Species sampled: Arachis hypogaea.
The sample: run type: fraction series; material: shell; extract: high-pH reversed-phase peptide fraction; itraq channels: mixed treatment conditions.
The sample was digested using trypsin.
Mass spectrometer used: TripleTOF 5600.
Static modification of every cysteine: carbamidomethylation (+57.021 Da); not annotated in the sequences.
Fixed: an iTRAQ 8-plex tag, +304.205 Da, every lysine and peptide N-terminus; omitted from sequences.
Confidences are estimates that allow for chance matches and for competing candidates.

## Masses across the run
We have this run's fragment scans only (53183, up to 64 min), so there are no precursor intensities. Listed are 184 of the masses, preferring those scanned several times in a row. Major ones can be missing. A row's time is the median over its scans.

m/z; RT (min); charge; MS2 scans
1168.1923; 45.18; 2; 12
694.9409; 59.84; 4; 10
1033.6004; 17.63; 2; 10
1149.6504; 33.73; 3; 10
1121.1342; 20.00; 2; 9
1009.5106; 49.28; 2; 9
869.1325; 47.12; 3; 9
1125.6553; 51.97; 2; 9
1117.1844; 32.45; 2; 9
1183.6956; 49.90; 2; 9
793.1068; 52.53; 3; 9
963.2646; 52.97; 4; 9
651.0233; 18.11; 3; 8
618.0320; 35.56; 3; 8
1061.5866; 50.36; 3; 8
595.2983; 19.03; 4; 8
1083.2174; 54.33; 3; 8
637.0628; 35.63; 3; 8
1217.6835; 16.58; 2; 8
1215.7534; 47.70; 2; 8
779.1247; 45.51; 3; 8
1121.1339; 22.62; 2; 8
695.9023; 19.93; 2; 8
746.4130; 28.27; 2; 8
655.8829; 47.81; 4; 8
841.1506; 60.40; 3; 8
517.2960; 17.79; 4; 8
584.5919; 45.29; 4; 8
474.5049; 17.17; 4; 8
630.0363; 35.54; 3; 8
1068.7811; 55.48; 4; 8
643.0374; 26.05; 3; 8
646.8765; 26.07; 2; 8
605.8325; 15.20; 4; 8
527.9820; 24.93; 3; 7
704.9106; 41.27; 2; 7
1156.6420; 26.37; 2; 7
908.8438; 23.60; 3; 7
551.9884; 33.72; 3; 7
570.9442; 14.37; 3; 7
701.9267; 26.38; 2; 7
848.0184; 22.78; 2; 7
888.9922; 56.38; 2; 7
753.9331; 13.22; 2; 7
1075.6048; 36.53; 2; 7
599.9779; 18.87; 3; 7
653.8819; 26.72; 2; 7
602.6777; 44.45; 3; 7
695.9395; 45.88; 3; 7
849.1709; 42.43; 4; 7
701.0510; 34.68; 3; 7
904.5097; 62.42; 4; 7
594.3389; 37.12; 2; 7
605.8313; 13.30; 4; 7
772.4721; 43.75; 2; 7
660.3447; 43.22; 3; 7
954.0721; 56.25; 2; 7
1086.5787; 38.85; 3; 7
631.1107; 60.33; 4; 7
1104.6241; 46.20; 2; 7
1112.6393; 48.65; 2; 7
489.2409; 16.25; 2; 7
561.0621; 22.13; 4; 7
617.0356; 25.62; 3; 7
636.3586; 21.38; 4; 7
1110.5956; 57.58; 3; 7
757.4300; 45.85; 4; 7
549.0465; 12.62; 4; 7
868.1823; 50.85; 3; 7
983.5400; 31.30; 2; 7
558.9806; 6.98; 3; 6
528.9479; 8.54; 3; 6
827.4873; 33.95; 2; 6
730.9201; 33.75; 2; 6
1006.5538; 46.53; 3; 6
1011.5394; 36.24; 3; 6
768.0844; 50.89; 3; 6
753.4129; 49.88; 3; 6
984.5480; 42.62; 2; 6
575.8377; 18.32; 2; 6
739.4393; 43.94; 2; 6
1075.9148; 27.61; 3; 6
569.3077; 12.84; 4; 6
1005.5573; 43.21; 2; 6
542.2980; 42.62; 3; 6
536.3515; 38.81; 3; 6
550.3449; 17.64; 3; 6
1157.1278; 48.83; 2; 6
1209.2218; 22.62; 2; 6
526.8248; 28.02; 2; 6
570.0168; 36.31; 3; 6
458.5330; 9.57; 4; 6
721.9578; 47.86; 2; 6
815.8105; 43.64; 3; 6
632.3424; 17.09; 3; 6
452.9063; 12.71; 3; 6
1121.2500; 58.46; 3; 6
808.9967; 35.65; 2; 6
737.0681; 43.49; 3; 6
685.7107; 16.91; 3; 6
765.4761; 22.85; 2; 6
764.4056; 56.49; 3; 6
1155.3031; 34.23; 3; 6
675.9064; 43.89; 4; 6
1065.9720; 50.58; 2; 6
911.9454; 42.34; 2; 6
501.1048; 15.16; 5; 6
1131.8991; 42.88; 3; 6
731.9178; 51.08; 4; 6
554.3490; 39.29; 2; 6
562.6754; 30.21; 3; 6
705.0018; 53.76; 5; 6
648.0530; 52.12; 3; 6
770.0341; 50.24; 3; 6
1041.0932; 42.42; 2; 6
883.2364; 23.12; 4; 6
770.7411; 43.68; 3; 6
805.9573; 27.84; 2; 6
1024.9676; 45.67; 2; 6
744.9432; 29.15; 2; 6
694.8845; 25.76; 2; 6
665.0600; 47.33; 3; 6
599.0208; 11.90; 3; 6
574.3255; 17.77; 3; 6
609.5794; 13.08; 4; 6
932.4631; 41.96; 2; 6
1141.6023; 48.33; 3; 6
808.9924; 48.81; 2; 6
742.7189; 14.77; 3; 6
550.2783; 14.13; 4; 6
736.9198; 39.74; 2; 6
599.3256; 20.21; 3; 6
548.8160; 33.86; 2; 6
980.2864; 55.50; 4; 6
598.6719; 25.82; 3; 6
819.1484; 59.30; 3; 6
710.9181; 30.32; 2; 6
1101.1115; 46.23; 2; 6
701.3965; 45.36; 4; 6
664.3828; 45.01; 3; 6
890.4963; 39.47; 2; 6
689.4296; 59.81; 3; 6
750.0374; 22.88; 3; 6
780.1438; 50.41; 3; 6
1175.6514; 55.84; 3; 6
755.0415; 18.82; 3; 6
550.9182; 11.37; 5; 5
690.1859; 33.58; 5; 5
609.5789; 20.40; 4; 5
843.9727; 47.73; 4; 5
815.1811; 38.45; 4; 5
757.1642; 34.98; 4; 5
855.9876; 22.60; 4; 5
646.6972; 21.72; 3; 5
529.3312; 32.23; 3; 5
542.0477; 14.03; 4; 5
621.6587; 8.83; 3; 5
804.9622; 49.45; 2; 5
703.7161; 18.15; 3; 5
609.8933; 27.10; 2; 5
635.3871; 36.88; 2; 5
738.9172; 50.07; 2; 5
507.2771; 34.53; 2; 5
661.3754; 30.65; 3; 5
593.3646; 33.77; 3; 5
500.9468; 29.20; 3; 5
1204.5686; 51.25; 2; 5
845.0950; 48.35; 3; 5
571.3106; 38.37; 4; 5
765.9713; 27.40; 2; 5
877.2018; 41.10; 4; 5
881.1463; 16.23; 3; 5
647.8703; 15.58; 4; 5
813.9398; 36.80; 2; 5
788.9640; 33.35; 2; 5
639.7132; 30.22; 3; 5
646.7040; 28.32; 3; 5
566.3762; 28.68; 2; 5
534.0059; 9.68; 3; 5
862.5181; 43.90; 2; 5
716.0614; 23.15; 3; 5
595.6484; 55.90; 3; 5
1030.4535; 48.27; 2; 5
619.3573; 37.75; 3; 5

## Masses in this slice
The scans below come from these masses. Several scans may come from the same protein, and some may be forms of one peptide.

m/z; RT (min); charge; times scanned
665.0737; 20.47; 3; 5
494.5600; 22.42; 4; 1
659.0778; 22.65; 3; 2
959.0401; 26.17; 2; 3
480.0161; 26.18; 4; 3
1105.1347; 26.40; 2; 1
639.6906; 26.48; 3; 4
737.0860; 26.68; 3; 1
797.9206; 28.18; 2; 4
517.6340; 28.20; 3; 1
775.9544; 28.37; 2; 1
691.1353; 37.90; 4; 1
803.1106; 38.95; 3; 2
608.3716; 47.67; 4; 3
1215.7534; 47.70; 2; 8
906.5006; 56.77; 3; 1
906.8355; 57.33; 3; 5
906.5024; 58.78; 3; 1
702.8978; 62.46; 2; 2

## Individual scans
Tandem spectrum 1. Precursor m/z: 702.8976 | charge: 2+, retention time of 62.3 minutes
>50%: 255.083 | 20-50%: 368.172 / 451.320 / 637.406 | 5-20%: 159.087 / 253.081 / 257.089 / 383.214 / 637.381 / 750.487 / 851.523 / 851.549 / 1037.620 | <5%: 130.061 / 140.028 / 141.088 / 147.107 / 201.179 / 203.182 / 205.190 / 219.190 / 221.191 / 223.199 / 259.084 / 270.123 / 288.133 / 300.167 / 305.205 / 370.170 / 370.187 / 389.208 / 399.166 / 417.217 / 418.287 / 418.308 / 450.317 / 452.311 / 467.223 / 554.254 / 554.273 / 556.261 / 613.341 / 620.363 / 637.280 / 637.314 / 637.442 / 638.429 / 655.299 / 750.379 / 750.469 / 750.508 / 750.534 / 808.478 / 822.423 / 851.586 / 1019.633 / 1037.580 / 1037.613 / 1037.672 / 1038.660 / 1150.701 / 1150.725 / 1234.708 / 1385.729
Interpretation: unassigned

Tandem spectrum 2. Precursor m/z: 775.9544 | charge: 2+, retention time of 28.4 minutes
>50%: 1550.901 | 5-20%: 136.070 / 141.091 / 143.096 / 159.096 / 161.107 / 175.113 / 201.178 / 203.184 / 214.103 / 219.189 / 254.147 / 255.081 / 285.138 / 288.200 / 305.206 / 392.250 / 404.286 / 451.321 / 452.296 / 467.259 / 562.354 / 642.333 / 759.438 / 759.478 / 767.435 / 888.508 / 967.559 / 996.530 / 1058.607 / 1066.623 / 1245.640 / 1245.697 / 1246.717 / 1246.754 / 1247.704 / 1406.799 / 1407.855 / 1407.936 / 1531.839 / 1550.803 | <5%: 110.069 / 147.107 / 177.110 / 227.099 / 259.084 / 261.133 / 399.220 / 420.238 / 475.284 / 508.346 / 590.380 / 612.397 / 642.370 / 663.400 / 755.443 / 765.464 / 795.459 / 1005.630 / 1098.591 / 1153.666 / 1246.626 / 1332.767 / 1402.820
Interpretation: STAVEFGPLGIR 0.90
Annotation: {"y2": 288.200, "b10-H2O": 1245.697, "b1": 392.250, "y10": 1058.607, "y7": 759.438, "b7": 996.530, "prec-NH3^2": 767.435, "y8": 888.508, "b4": 663.400, "b2-H2O": 475.284}

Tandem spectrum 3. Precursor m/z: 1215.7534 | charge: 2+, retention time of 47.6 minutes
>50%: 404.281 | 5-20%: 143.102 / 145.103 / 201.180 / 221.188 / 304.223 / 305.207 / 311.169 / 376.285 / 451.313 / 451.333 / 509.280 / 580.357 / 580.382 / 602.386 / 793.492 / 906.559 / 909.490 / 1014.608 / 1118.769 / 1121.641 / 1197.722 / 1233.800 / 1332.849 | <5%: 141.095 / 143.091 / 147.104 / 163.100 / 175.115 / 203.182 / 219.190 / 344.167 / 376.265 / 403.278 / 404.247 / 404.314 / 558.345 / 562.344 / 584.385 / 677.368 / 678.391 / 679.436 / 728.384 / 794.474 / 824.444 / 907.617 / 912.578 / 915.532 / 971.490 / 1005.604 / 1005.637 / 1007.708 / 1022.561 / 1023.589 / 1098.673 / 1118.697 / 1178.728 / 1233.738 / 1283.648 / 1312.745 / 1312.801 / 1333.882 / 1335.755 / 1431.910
Interpretation: VPTPNVSVVDLVINVEK 0.99
Annotation: {"b1": 404.281, "y5": 906.559, "y1": 451.313, "a1": 376.285, "y2": 580.357, "b3": 602.386, "b9": 1197.722, "y3": 679.436, "y2-H2O": 562.344, "y6": 1005.637, "y8": 1233.738, "b10": 1312.745, "y7": 1118.697}

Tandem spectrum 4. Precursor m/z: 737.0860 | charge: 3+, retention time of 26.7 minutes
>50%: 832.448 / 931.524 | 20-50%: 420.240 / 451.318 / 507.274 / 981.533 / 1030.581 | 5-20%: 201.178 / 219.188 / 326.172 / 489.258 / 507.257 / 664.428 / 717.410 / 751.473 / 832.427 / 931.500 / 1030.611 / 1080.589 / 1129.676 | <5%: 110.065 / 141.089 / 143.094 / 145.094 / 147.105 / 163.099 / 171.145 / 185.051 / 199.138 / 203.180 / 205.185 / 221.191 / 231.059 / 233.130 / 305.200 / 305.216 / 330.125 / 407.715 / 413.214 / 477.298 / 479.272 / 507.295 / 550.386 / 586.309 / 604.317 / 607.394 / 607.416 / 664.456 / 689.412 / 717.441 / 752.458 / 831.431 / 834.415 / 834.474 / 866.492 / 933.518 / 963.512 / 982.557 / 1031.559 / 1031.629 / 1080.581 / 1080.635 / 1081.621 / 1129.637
Interpretation: DSPLDVVVVN(+0.98)DSGGVK 0.98
Annotation: {"y1": 451.318, "b1": 420.240, "b2": 507.274, "b7": 1030.581, "y7": 981.533, "internal PLD": 326.172, "y5": 751.473, "b5": 832.427, "b6": 931.500, "b2-H2O": 489.258, "b4": 717.410, "y4": 664.428, "b8": 1129.637, "y6": 866.492, "y2": 550.386, "b3": 604.317, "a2": 479.272, "b3-H2O": 586.309, "y8": 1080.581, "y3": 607.416, "y7-H2O": 963.512, "a4": 689.412}

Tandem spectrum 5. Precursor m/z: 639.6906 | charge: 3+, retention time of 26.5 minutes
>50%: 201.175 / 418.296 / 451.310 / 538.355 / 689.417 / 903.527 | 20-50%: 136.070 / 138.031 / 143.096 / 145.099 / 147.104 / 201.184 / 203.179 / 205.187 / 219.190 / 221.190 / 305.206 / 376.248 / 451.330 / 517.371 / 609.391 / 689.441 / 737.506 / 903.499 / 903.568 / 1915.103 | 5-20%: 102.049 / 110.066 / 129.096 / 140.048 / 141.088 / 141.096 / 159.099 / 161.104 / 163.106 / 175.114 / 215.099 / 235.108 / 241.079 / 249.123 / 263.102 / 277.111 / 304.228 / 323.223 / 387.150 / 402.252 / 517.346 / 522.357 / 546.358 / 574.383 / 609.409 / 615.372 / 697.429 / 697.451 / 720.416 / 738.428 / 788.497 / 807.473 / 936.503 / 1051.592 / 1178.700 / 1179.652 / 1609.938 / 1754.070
Interpretation: LVGDVDFEEASK 0.99
Annotation: {"b1": 418.296, "b4": 689.417, "y2": 538.355, "y1": 451.310, "b2": 517.371, "b6": 903.499, "y3": 609.391, "y4": 738.428, "internal GDVD": 387.150, "b5": 788.497, "y4-H2O": 720.416, "b3": 574.383}

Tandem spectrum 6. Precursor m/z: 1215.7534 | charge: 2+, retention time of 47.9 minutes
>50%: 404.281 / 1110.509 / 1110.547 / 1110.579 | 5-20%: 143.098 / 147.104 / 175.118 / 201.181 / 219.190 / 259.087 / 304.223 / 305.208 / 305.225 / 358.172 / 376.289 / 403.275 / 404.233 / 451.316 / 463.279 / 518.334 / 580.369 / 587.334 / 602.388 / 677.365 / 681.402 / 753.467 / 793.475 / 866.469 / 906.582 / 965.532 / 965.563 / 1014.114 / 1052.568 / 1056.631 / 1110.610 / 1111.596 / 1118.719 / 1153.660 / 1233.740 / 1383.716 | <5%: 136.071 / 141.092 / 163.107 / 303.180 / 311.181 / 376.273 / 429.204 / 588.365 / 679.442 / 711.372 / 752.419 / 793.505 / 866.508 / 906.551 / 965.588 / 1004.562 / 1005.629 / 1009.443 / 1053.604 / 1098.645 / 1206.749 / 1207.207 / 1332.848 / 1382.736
Same precursor as scan 3 and at about the same time. The peaks in common include that scan's b3, y1, y2, y3, y5, y6, y7 and y8.
Interpretation: VPTPNVSVVDLVINVEK 0.99
Annotation: {"b1": 404.281, "y1": 451.316, "y15^2": 965.563, "y4": 793.475, "y2": 580.369, "a1": 376.289, "y7": 1118.719, "b3": 602.388, "y8": 1233.740, "b8": 1098.645, "y13^2": 866.508, "y6": 1005.629, "y3": 679.442, "prec-NH3^2": 1207.207, "y5": 906.551}

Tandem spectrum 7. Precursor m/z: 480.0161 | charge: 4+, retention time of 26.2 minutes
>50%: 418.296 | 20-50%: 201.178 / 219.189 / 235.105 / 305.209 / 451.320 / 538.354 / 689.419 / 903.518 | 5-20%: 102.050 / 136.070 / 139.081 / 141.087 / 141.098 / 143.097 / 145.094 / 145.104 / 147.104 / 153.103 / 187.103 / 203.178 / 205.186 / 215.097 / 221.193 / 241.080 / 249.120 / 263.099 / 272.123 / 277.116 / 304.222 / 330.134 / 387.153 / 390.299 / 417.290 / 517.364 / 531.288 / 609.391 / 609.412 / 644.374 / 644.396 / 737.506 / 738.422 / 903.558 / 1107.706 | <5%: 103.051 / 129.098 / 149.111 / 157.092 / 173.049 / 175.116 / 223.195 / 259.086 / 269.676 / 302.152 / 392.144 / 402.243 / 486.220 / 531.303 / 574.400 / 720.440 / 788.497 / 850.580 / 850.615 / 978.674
Same neutral mass as scan 5, at another charge and at about the same time. Recurring here: that scan's b2, b4, b5, b6, y1, y2, y3 and y4.
Interpretation: LVGDVDFEEASK 0.99
Annotation: {"b1": 418.296, "y2": 538.354, "y1": 451.320, "b4": 689.419, "b6": 903.518, "b2": 517.364, "a1": 390.299, "y3": 609.391, "internal GDVD": 387.153, "y4": 738.422, "internal DVD": 330.134, "b3": 574.400, "internal DFE": 392.144, "b5": 788.497, "y2^2": 269.676}

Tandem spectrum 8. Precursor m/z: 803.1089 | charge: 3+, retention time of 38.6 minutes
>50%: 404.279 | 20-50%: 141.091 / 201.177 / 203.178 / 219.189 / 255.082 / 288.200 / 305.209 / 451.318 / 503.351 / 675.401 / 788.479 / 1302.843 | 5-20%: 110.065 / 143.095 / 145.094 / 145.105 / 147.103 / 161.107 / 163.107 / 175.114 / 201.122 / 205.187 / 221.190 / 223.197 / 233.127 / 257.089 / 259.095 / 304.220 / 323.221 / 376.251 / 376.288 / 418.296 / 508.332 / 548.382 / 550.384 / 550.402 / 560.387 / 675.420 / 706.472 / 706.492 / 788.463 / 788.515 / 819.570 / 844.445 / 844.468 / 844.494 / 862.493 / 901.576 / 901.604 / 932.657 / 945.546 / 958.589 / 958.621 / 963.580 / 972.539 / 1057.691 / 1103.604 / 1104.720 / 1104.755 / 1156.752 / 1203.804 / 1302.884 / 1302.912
Interpretation: LNTSAATLEVMGAPLSGSDIR 0.60
Annotation: {"y2": 288.200, "b7-H2O": 945.546, "b6-H2O": 844.494, "b6": 862.493, "y8": 844.445, "b1": 418.296}
Apparently also in the isolation window: VVGDLIGVVK, 2+, precursor 804.03. Ions: y1 451.318, b2 503.351, y2 550.384, b4 675.401, y4 706.472, b5 788.479, b7 958.589

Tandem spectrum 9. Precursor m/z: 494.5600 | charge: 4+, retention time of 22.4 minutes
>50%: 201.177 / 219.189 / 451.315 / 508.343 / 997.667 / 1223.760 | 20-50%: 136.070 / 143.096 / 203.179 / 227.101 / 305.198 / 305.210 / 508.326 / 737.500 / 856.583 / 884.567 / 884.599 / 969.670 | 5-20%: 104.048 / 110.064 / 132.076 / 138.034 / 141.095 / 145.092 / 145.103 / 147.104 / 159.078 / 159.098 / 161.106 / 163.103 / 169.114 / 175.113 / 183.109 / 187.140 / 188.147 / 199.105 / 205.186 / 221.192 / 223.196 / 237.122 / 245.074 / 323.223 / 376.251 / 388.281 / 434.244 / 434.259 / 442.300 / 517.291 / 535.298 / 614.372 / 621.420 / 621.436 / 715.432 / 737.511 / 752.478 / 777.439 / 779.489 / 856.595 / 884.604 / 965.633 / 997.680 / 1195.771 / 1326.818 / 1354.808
Interpretation: KFIPEMIGK 0.99
Annotation: {"y2": 508.343, "b3": 997.667, "b5": 1223.760, "y1": 451.315, "b2": 884.567, "a2": 856.583, "a3": 969.670, "whole tag": 305.210, "b6": 1354.808, "y3": 621.420, "a5": 1195.771, "y4": 752.478, "b1": 737.511}

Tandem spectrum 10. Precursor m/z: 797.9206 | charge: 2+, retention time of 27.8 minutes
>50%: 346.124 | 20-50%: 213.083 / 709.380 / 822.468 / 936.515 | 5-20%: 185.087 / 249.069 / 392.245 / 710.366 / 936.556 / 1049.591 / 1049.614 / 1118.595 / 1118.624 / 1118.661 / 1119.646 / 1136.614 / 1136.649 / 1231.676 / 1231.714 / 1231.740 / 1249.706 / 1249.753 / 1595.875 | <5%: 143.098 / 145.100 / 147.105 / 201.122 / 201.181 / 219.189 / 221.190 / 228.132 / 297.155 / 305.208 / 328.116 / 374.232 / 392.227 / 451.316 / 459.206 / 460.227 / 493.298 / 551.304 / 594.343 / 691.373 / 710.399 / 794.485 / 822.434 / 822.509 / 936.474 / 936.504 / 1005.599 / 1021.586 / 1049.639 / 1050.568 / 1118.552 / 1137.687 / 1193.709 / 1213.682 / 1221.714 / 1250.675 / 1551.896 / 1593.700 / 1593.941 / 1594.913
Interpretation: STTDINISLPDD 0.99
Annotation: {"y3": 346.124, "b4": 709.380, "b5": 822.468, "b8-H2O": 1118.595, "b9": 1249.706, "b7": 1049.591, "b9-H2O": 1231.676, "b8": 1136.614, "y2": 249.069, "b1": 392.245, "b2": 493.298, "y4": 459.206, "b3": 594.343, "y3-H2O": 328.116, "a7": 1021.586, "a9": 1221.714, "b4-H2O": 691.373, "b6": 936.504}

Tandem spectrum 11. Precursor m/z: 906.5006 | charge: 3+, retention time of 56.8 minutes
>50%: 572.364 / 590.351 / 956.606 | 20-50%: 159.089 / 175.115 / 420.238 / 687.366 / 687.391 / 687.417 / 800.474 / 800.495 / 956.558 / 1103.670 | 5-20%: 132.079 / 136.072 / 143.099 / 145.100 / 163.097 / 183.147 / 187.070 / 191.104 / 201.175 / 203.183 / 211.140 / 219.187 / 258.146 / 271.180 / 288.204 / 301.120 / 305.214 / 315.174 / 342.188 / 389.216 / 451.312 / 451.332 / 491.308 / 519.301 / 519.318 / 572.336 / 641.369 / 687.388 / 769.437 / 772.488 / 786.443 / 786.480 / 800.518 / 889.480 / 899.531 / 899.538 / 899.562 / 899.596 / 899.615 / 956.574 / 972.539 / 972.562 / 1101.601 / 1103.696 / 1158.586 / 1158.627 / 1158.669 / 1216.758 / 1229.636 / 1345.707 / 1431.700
Interpretation: DVAPLVGFLASDAGEWVNGQVIR 0.90
Annotation: {"b3": 590.351, "b1": 420.238, "b4": 687.391, "b5": 800.474, "y1": 175.115, "imm(W)": 159.089, "b7": 956.574, "b3-H2O": 572.336, "b2": 519.301, "a5": 772.488, "y2": 288.204, "a2": 491.308, "b6": 899.538, "y2-NH3": 271.180, "internal GFLA": 389.216}

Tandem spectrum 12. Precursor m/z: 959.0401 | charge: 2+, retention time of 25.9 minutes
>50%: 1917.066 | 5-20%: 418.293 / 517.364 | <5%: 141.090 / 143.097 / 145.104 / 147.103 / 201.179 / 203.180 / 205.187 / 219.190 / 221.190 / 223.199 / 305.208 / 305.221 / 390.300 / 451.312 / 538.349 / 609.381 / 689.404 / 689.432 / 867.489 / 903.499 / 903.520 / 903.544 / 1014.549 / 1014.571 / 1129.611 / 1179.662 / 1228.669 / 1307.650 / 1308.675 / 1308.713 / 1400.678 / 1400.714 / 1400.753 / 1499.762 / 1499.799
The same neutral mass as scan 5, at another charge. The peaks in common include scan 5's b1, b2, b4, b6, y1, y2 and y3.
Interpretation: LVGDVDFEEASK 0.99
Annotation: {"b1": 418.293, "b2": 517.364, "b4": 689.404, "y1": 451.312, "y3": 609.381, "a1": 390.300, "y10": 1400.678, "y2": 538.349, "y6": 1014.549, "b6": 903.499, "b9": 1308.675, "y11": 1499.762, "y5": 867.489}

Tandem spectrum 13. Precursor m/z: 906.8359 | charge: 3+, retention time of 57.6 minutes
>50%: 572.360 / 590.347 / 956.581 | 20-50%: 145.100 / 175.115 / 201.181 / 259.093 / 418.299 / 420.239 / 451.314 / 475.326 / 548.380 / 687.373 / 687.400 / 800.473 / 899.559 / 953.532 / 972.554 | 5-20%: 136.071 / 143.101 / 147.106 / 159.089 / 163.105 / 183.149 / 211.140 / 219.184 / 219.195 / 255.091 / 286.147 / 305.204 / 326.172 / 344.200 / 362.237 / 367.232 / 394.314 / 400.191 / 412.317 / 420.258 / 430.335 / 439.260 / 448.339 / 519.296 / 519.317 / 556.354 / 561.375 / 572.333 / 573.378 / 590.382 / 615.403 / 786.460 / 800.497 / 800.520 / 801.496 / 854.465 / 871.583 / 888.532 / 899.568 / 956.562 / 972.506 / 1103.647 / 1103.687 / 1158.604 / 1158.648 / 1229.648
Compared with scan 11, the neutral mass is about 1.01 Da heavier. The peaks in common include that scan's b1, b3, b4, b5, b6 and b7.
Interpretation: DVAPLVGFLASDAGEWVN(+0.98)GQVIR 0.99
Annotation: {"b3": 590.347, "y5": 572.360, "b7": 956.581, "b4": 687.400, "y6": 687.373, "b1": 420.239, "b6": 899.559, "y8": 972.554, "b5": 800.473, "y10": 1158.604, "b2": 519.317, "y7": 786.460, "imm(W)": 159.089, "b8": 1103.647, "y6^2": 344.200, "y11": 1229.648, "b3-H2O": 572.333}

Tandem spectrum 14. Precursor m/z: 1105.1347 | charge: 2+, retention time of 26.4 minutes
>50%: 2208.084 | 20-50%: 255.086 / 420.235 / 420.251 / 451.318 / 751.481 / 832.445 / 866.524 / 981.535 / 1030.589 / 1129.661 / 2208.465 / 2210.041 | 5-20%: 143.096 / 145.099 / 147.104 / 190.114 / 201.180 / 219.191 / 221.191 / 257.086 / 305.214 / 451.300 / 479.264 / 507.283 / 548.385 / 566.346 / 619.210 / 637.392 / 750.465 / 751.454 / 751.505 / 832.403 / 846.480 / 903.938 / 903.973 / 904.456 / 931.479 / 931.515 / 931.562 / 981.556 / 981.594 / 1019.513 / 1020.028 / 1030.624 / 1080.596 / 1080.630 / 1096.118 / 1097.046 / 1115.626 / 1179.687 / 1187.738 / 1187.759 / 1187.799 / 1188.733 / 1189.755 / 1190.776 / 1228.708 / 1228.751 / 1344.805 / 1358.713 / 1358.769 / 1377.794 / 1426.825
The same neutral mass as scan 4, at another charge and at about the same time. Recurring here: that scan's b2, b5, b6, b7, b8, y1, y7 and y8.
Interpretation: DSPLDVVVVN(+0.98)DSGGVK 0.90
Annotation: {"b1": 420.235, "y1": 451.318, "b5": 832.445, "b8": 1129.661, "y7": 981.535, "b7": 1030.589, "b2": 507.283, "b9": 1228.708, "y5": 751.454, "b6": 931.515, "y9": 1179.687, "y11": 1377.794, "whole tag": 305.214, "y8": 1080.596, "prec-H2O^2": 1096.118}

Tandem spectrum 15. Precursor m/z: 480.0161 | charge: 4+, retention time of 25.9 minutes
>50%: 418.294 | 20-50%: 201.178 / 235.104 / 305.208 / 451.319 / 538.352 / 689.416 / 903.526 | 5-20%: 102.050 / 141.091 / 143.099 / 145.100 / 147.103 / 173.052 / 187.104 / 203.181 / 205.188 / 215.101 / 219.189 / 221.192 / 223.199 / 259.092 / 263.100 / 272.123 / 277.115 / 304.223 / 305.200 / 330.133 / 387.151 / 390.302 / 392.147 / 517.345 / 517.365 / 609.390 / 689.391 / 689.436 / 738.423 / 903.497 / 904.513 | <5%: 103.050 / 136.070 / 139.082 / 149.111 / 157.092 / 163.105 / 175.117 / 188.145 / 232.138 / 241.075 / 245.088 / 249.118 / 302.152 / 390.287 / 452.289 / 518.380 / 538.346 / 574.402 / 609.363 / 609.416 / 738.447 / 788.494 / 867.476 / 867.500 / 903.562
Same precursor as scan 7 and at about the same time. Recurring here: that scan's b2, b4, b5, b6, y1, y2, y3 and y4.
Interpretation: LVGDVDFEEASK 0.99
Annotation: {"b1": 418.294, "y2": 538.352, "y1": 451.319, "b4": 689.416, "y3^2": 305.200, "y3": 609.390, "internal VGD": 272.123, "b2": 517.365, "a1": 390.302, "internal GDVD": 387.151, "y4": 738.423, "internal DVD": 330.133, "b6": 903.497, "internal DFE": 392.147, "b5": 788.494, "y5": 867.476}

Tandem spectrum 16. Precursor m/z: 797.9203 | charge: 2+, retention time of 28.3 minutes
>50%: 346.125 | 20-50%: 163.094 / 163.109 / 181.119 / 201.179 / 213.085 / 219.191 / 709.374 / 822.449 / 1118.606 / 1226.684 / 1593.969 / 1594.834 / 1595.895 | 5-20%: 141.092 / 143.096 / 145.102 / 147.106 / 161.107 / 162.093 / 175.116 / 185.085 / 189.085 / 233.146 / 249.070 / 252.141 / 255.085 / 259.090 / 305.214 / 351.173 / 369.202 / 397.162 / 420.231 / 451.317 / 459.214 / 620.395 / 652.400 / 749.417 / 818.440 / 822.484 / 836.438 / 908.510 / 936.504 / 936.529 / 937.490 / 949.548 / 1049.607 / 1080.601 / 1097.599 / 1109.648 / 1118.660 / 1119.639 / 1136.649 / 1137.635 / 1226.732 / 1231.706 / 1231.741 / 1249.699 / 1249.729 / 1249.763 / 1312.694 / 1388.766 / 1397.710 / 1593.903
The same precursor as scan 10. Recurring here: that scan's b4, b5, b6, b9, y2, y3 and y4.
Interpretation: STTDINISLPDD 0.99
Annotation: {"y3": 346.125, "b4": 709.374, "b8-H2O": 1118.606, "b5": 822.449, "b9-H2O": 1231.706, "whole tag": 305.214, "b6": 936.504, "y2": 249.070, "b9": 1249.699, "y4": 459.214}

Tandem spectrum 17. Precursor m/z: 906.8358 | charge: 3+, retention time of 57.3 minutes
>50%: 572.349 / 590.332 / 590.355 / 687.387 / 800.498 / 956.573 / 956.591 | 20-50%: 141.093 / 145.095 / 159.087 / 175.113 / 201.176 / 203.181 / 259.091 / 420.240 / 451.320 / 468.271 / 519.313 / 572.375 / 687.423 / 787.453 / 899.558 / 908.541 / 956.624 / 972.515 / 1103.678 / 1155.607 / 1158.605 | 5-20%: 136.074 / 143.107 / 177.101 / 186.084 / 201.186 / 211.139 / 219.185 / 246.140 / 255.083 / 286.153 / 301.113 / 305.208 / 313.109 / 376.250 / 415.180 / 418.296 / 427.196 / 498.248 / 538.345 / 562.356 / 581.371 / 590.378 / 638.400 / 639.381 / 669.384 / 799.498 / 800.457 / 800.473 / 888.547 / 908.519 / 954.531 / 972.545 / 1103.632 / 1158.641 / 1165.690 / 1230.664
The same precursor as scan 13 and at about the same time. Shared peaks include that scan's b3, b4, b5, b6, b7, b8, y5 and y10.
Interpretation: DVAPLVGFLASDAGEWVN(+0.98)GQVIR 0.98
Annotation: {"b4": 687.387, "b3": 590.355, "y5": 572.349, "b7": 956.573, "b1": 420.240, "b6": 899.558, "b2": 519.313, "y10": 1158.605, "y8": 972.515, "internal N(+0.98)GQ": 301.113, "a3": 562.356, "b8": 1103.632, "b5": 800.473, "b4-H2O": 669.384}

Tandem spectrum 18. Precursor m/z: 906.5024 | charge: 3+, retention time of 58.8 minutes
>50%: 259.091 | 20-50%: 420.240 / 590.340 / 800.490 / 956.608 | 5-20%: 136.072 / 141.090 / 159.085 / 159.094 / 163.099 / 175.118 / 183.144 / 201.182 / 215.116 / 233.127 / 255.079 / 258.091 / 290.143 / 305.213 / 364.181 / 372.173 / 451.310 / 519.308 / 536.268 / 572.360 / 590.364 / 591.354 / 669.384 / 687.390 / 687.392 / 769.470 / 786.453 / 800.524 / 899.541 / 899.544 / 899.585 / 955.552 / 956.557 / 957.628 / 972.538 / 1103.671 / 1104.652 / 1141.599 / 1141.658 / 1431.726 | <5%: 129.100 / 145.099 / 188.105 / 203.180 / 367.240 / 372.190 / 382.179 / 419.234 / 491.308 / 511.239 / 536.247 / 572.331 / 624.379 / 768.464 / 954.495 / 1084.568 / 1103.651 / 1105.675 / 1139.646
Same precursor as scan 11, but 2 min later. Shared peaks include scan 11's b1, b2, b3, b4, b5, b6, b7 and y1.
Interpretation: DVAPLVGFLASDAGEWVNGQVIR 0.90
Annotation: {"b3": 590.340, "b5": 800.490, "b1": 420.240, "b7": 956.557, "b2": 519.308, "y5": 572.360, "y1": 175.118, "b4": 687.392, "b4-H2O": 669.384, "imm(W)": 159.094, "b6": 899.544, "whole tag": 305.213, "b8 13C": 1104.652, "b8": 1103.651, "a2": 491.308, "b3-H2O": 572.331}

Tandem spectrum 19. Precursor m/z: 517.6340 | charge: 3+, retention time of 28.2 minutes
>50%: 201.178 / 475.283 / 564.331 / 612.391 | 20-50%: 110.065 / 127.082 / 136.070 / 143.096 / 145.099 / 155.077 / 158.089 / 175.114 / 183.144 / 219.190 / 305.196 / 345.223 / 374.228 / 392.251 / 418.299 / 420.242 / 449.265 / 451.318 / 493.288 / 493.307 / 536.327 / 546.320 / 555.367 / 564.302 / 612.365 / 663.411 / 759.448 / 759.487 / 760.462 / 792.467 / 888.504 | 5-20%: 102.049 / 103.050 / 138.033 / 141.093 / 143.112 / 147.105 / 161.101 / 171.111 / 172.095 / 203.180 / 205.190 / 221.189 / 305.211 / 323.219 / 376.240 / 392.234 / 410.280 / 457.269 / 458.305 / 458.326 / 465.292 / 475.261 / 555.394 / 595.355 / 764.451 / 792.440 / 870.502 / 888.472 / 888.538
The same neutral mass as scan 2, in a different charge state and at about the same time. The peaks in common include that scan's b1, b4, y7 and y8.
Interpretation: STAVEFGPLGIR 0.99
Annotation: {"b3": 564.331, "y6": 612.391, "b2-H2O": 475.283, "b4": 663.411, "y5": 555.367, "y7": 759.448, "y3": 345.223, "b3-H2O": 546.320, "y8": 888.504, "b1": 392.251, "b2": 493.288, "a3": 536.327, "b5": 792.440, "y6-NH3": 595.355, "y4": 458.305, "a2": 465.292, "a5": 764.451}

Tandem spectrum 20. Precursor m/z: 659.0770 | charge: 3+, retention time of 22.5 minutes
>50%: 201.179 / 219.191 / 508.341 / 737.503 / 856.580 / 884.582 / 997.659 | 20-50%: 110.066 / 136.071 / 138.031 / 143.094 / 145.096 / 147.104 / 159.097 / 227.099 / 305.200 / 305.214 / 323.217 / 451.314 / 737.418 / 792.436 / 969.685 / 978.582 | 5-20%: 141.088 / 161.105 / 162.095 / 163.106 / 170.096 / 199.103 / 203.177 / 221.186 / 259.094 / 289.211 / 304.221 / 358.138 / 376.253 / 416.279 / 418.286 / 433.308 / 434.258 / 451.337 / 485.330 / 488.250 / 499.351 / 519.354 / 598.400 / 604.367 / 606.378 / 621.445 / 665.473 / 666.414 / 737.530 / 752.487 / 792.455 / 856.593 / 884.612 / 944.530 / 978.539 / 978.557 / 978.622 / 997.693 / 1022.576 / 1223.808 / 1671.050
The same neutral mass as scan 9, at another charge and at about the same time. The peaks in common include that scan's b1, b2, b3, y1 and y2.
Interpretation: KFIPEMIGK 0.99
Annotation: {"b2": 884.582, "b1": 737.503, "b3": 997.659, "y2": 508.341, "a2": 856.580, "y1": 451.314, "a3": 969.685, "y6": 978.557, "y1-H2O": 433.308}

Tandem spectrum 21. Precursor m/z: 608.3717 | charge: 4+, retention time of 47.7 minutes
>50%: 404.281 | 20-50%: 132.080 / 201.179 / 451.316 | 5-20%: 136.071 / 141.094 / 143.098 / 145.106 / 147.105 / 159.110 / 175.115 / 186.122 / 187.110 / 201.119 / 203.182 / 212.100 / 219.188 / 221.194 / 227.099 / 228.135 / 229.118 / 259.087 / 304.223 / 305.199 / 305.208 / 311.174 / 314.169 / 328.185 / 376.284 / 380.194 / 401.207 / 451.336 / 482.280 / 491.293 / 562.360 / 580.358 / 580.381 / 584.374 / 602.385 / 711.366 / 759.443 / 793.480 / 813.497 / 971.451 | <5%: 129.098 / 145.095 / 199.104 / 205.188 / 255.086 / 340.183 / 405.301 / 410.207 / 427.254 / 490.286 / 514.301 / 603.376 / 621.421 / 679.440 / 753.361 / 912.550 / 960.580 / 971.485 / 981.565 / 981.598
The same neutral mass as scan 3, at another charge and at about the same time. Recurring here: scan 3's b1, b3, y1, y2 and y3.
Interpretation: VPTPNVSVVDLVINVEK 0.90
Annotation: {"b1": 404.281, "y1": 451.316, "b3": 602.385, "y2": 580.358, "internal PNV": 311.174, "b3-H2O": 584.374, "a1": 376.284, "y4": 793.480, "y2-H2O": 562.360, "internal SVVD": 401.207, "y3": 679.440, "internal VVDL": 427.254, "b7-H2O": 981.565, "internal PTPN": 410.207, "b6": 912.550}

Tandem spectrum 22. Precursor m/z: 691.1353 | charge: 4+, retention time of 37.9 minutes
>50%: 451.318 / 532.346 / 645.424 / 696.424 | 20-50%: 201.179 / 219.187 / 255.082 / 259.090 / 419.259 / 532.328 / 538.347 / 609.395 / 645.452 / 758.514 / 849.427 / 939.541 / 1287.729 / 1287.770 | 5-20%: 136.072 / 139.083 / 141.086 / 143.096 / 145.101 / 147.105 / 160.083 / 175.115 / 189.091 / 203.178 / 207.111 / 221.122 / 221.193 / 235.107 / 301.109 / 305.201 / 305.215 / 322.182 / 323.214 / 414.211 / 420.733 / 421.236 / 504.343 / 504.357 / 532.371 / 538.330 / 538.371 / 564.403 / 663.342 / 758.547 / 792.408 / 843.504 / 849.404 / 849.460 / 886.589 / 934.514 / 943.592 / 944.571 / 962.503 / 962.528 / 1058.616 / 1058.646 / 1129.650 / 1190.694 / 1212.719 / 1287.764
Interpretation: no peptide assigned
Some peaks fit a peptide that may have been co-isolated: NLILQGDATFSASK, 3+, precursor 691.74. Ions: y1 451.318, y2 538.347, b3 645.424, y4 696.424, b6 943.592, b7 1058.616, b8 1129.650

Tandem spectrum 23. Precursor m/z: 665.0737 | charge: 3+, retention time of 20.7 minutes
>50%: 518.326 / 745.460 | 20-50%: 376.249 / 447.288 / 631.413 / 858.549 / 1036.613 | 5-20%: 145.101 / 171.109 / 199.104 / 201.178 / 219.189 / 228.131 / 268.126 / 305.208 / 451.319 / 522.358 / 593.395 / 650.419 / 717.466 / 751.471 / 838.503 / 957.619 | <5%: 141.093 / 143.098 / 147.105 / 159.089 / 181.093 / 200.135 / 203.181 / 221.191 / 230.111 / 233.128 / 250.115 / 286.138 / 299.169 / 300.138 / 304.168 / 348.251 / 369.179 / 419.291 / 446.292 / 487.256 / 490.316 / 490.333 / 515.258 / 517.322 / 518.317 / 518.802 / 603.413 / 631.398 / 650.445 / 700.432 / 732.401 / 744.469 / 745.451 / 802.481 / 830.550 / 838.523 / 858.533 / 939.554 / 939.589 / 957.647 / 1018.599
Interpretation: AAALNIVPTSTGAAK 0.99
Annotation: {"b3": 518.326, "b4": 631.413, "b2": 447.288, "y8": 1036.613, "b1": 376.249, "y1": 451.319, "b7": 957.619, "y2": 522.358, "y4": 650.419, "y5": 751.471, "y3": 593.395, "y6": 838.503, "b6": 858.533, "y8^2": 518.802, "a3": 490.333, "a4": 603.413, "y7": 939.554, "b5": 745.451, "a2": 419.291, "b7-H2O": 939.589, "a1": 348.251, "y8-H2O": 1018.599}

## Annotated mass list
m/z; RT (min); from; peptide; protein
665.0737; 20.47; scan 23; AAALNIVPTSTGAAK; Glyceraldehyde-3-phosphate dehydrogenase (A0A445CD15)
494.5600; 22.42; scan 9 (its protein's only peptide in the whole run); KFIPEMIGK; Small ribosomal subunit protein eS1 (A0A444Z7M9) (rests on one peptide)
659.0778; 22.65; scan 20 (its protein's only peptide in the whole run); KFIPEMIGK; Small ribosomal subunit protein eS1 (A0A444Z7M9) (rests on one peptide)
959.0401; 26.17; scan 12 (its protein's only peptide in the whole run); LVGDVDFEEASK; Uncharacterized protein (A0A444YI88) (rests on one peptide)
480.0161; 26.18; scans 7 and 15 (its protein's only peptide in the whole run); LVGDVDFEEASK; Uncharacterized protein (A0A444YI88) (rests on one peptide)
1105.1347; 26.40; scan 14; DSPLDVVVVN(+0.98)DSGGVK; Glyceraldehyde-3-phosphate dehydrogenase (A0A445CD15)
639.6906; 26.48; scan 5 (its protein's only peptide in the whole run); LVGDVDFEEASK; Uncharacterized protein (A0A444YI88) (rests on one peptide)
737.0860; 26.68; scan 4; DSPLDVVVVN(+0.98)DSGGVK; Glyceraldehyde-3-phosphate dehydrogenase (A0A445CD15)
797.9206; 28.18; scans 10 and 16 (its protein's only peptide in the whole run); STTDINISLPDD; AT-hook motif nuclear-localized protein (A0A445DE07) (rests on one peptide)
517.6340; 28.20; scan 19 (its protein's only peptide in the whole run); STAVEFGPLGIR; Secoisolariciresinol dehydrogenase (A0A445BZQ3) (rests on one peptide)
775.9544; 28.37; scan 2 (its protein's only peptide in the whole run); STAVEFGPLGIR; Secoisolariciresinol dehydrogenase (A0A445BZQ3) (rests on one peptide)
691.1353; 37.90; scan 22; not assigned; -
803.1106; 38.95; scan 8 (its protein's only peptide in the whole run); LNTSAATLEVMGAPLSGSDIR (uncertain); Import inner membrane translocase subunit (A0A445B616), if the peptide is right (rests on one peptide)
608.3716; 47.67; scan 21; VPTPNVSVVDLVINVEK; Glyceraldehyde-3-phosphate dehydrogenase (A0A445CD15)
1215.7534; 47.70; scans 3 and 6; VPTPNVSVVDLVINVEK; Glyceraldehyde-3-phosphate dehydrogenase (A0A445CD15)
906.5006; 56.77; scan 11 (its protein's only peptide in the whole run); DVAPLVGFLASDAGEWVNGQVIR; Ketoreductase domain-containing protein (A0A445CSZ8) (rests on one peptide)
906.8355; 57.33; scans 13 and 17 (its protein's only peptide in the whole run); DVAPLVGFLASDAGEWVN(+0.98)GQVIR; Ketoreductase domain-containing protein (A0A445CSZ8) (rests on one peptide)
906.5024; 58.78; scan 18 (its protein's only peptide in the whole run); DVAPLVGFLASDAGEWVNGQVIR; Ketoreductase domain-containing protein (A0A445CSZ8) (rests on one peptide)
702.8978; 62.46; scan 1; not assigned; -

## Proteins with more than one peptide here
- Scans 3, 4, 6, 14, 21 and 23: 3 peptides of Glyceraldehyde-3-phosphate dehydrogenase (Ahy_A07g034900, A0A445CD15). These scans cover residues 109-124, 287-301 and 321-337 of its 452 residues.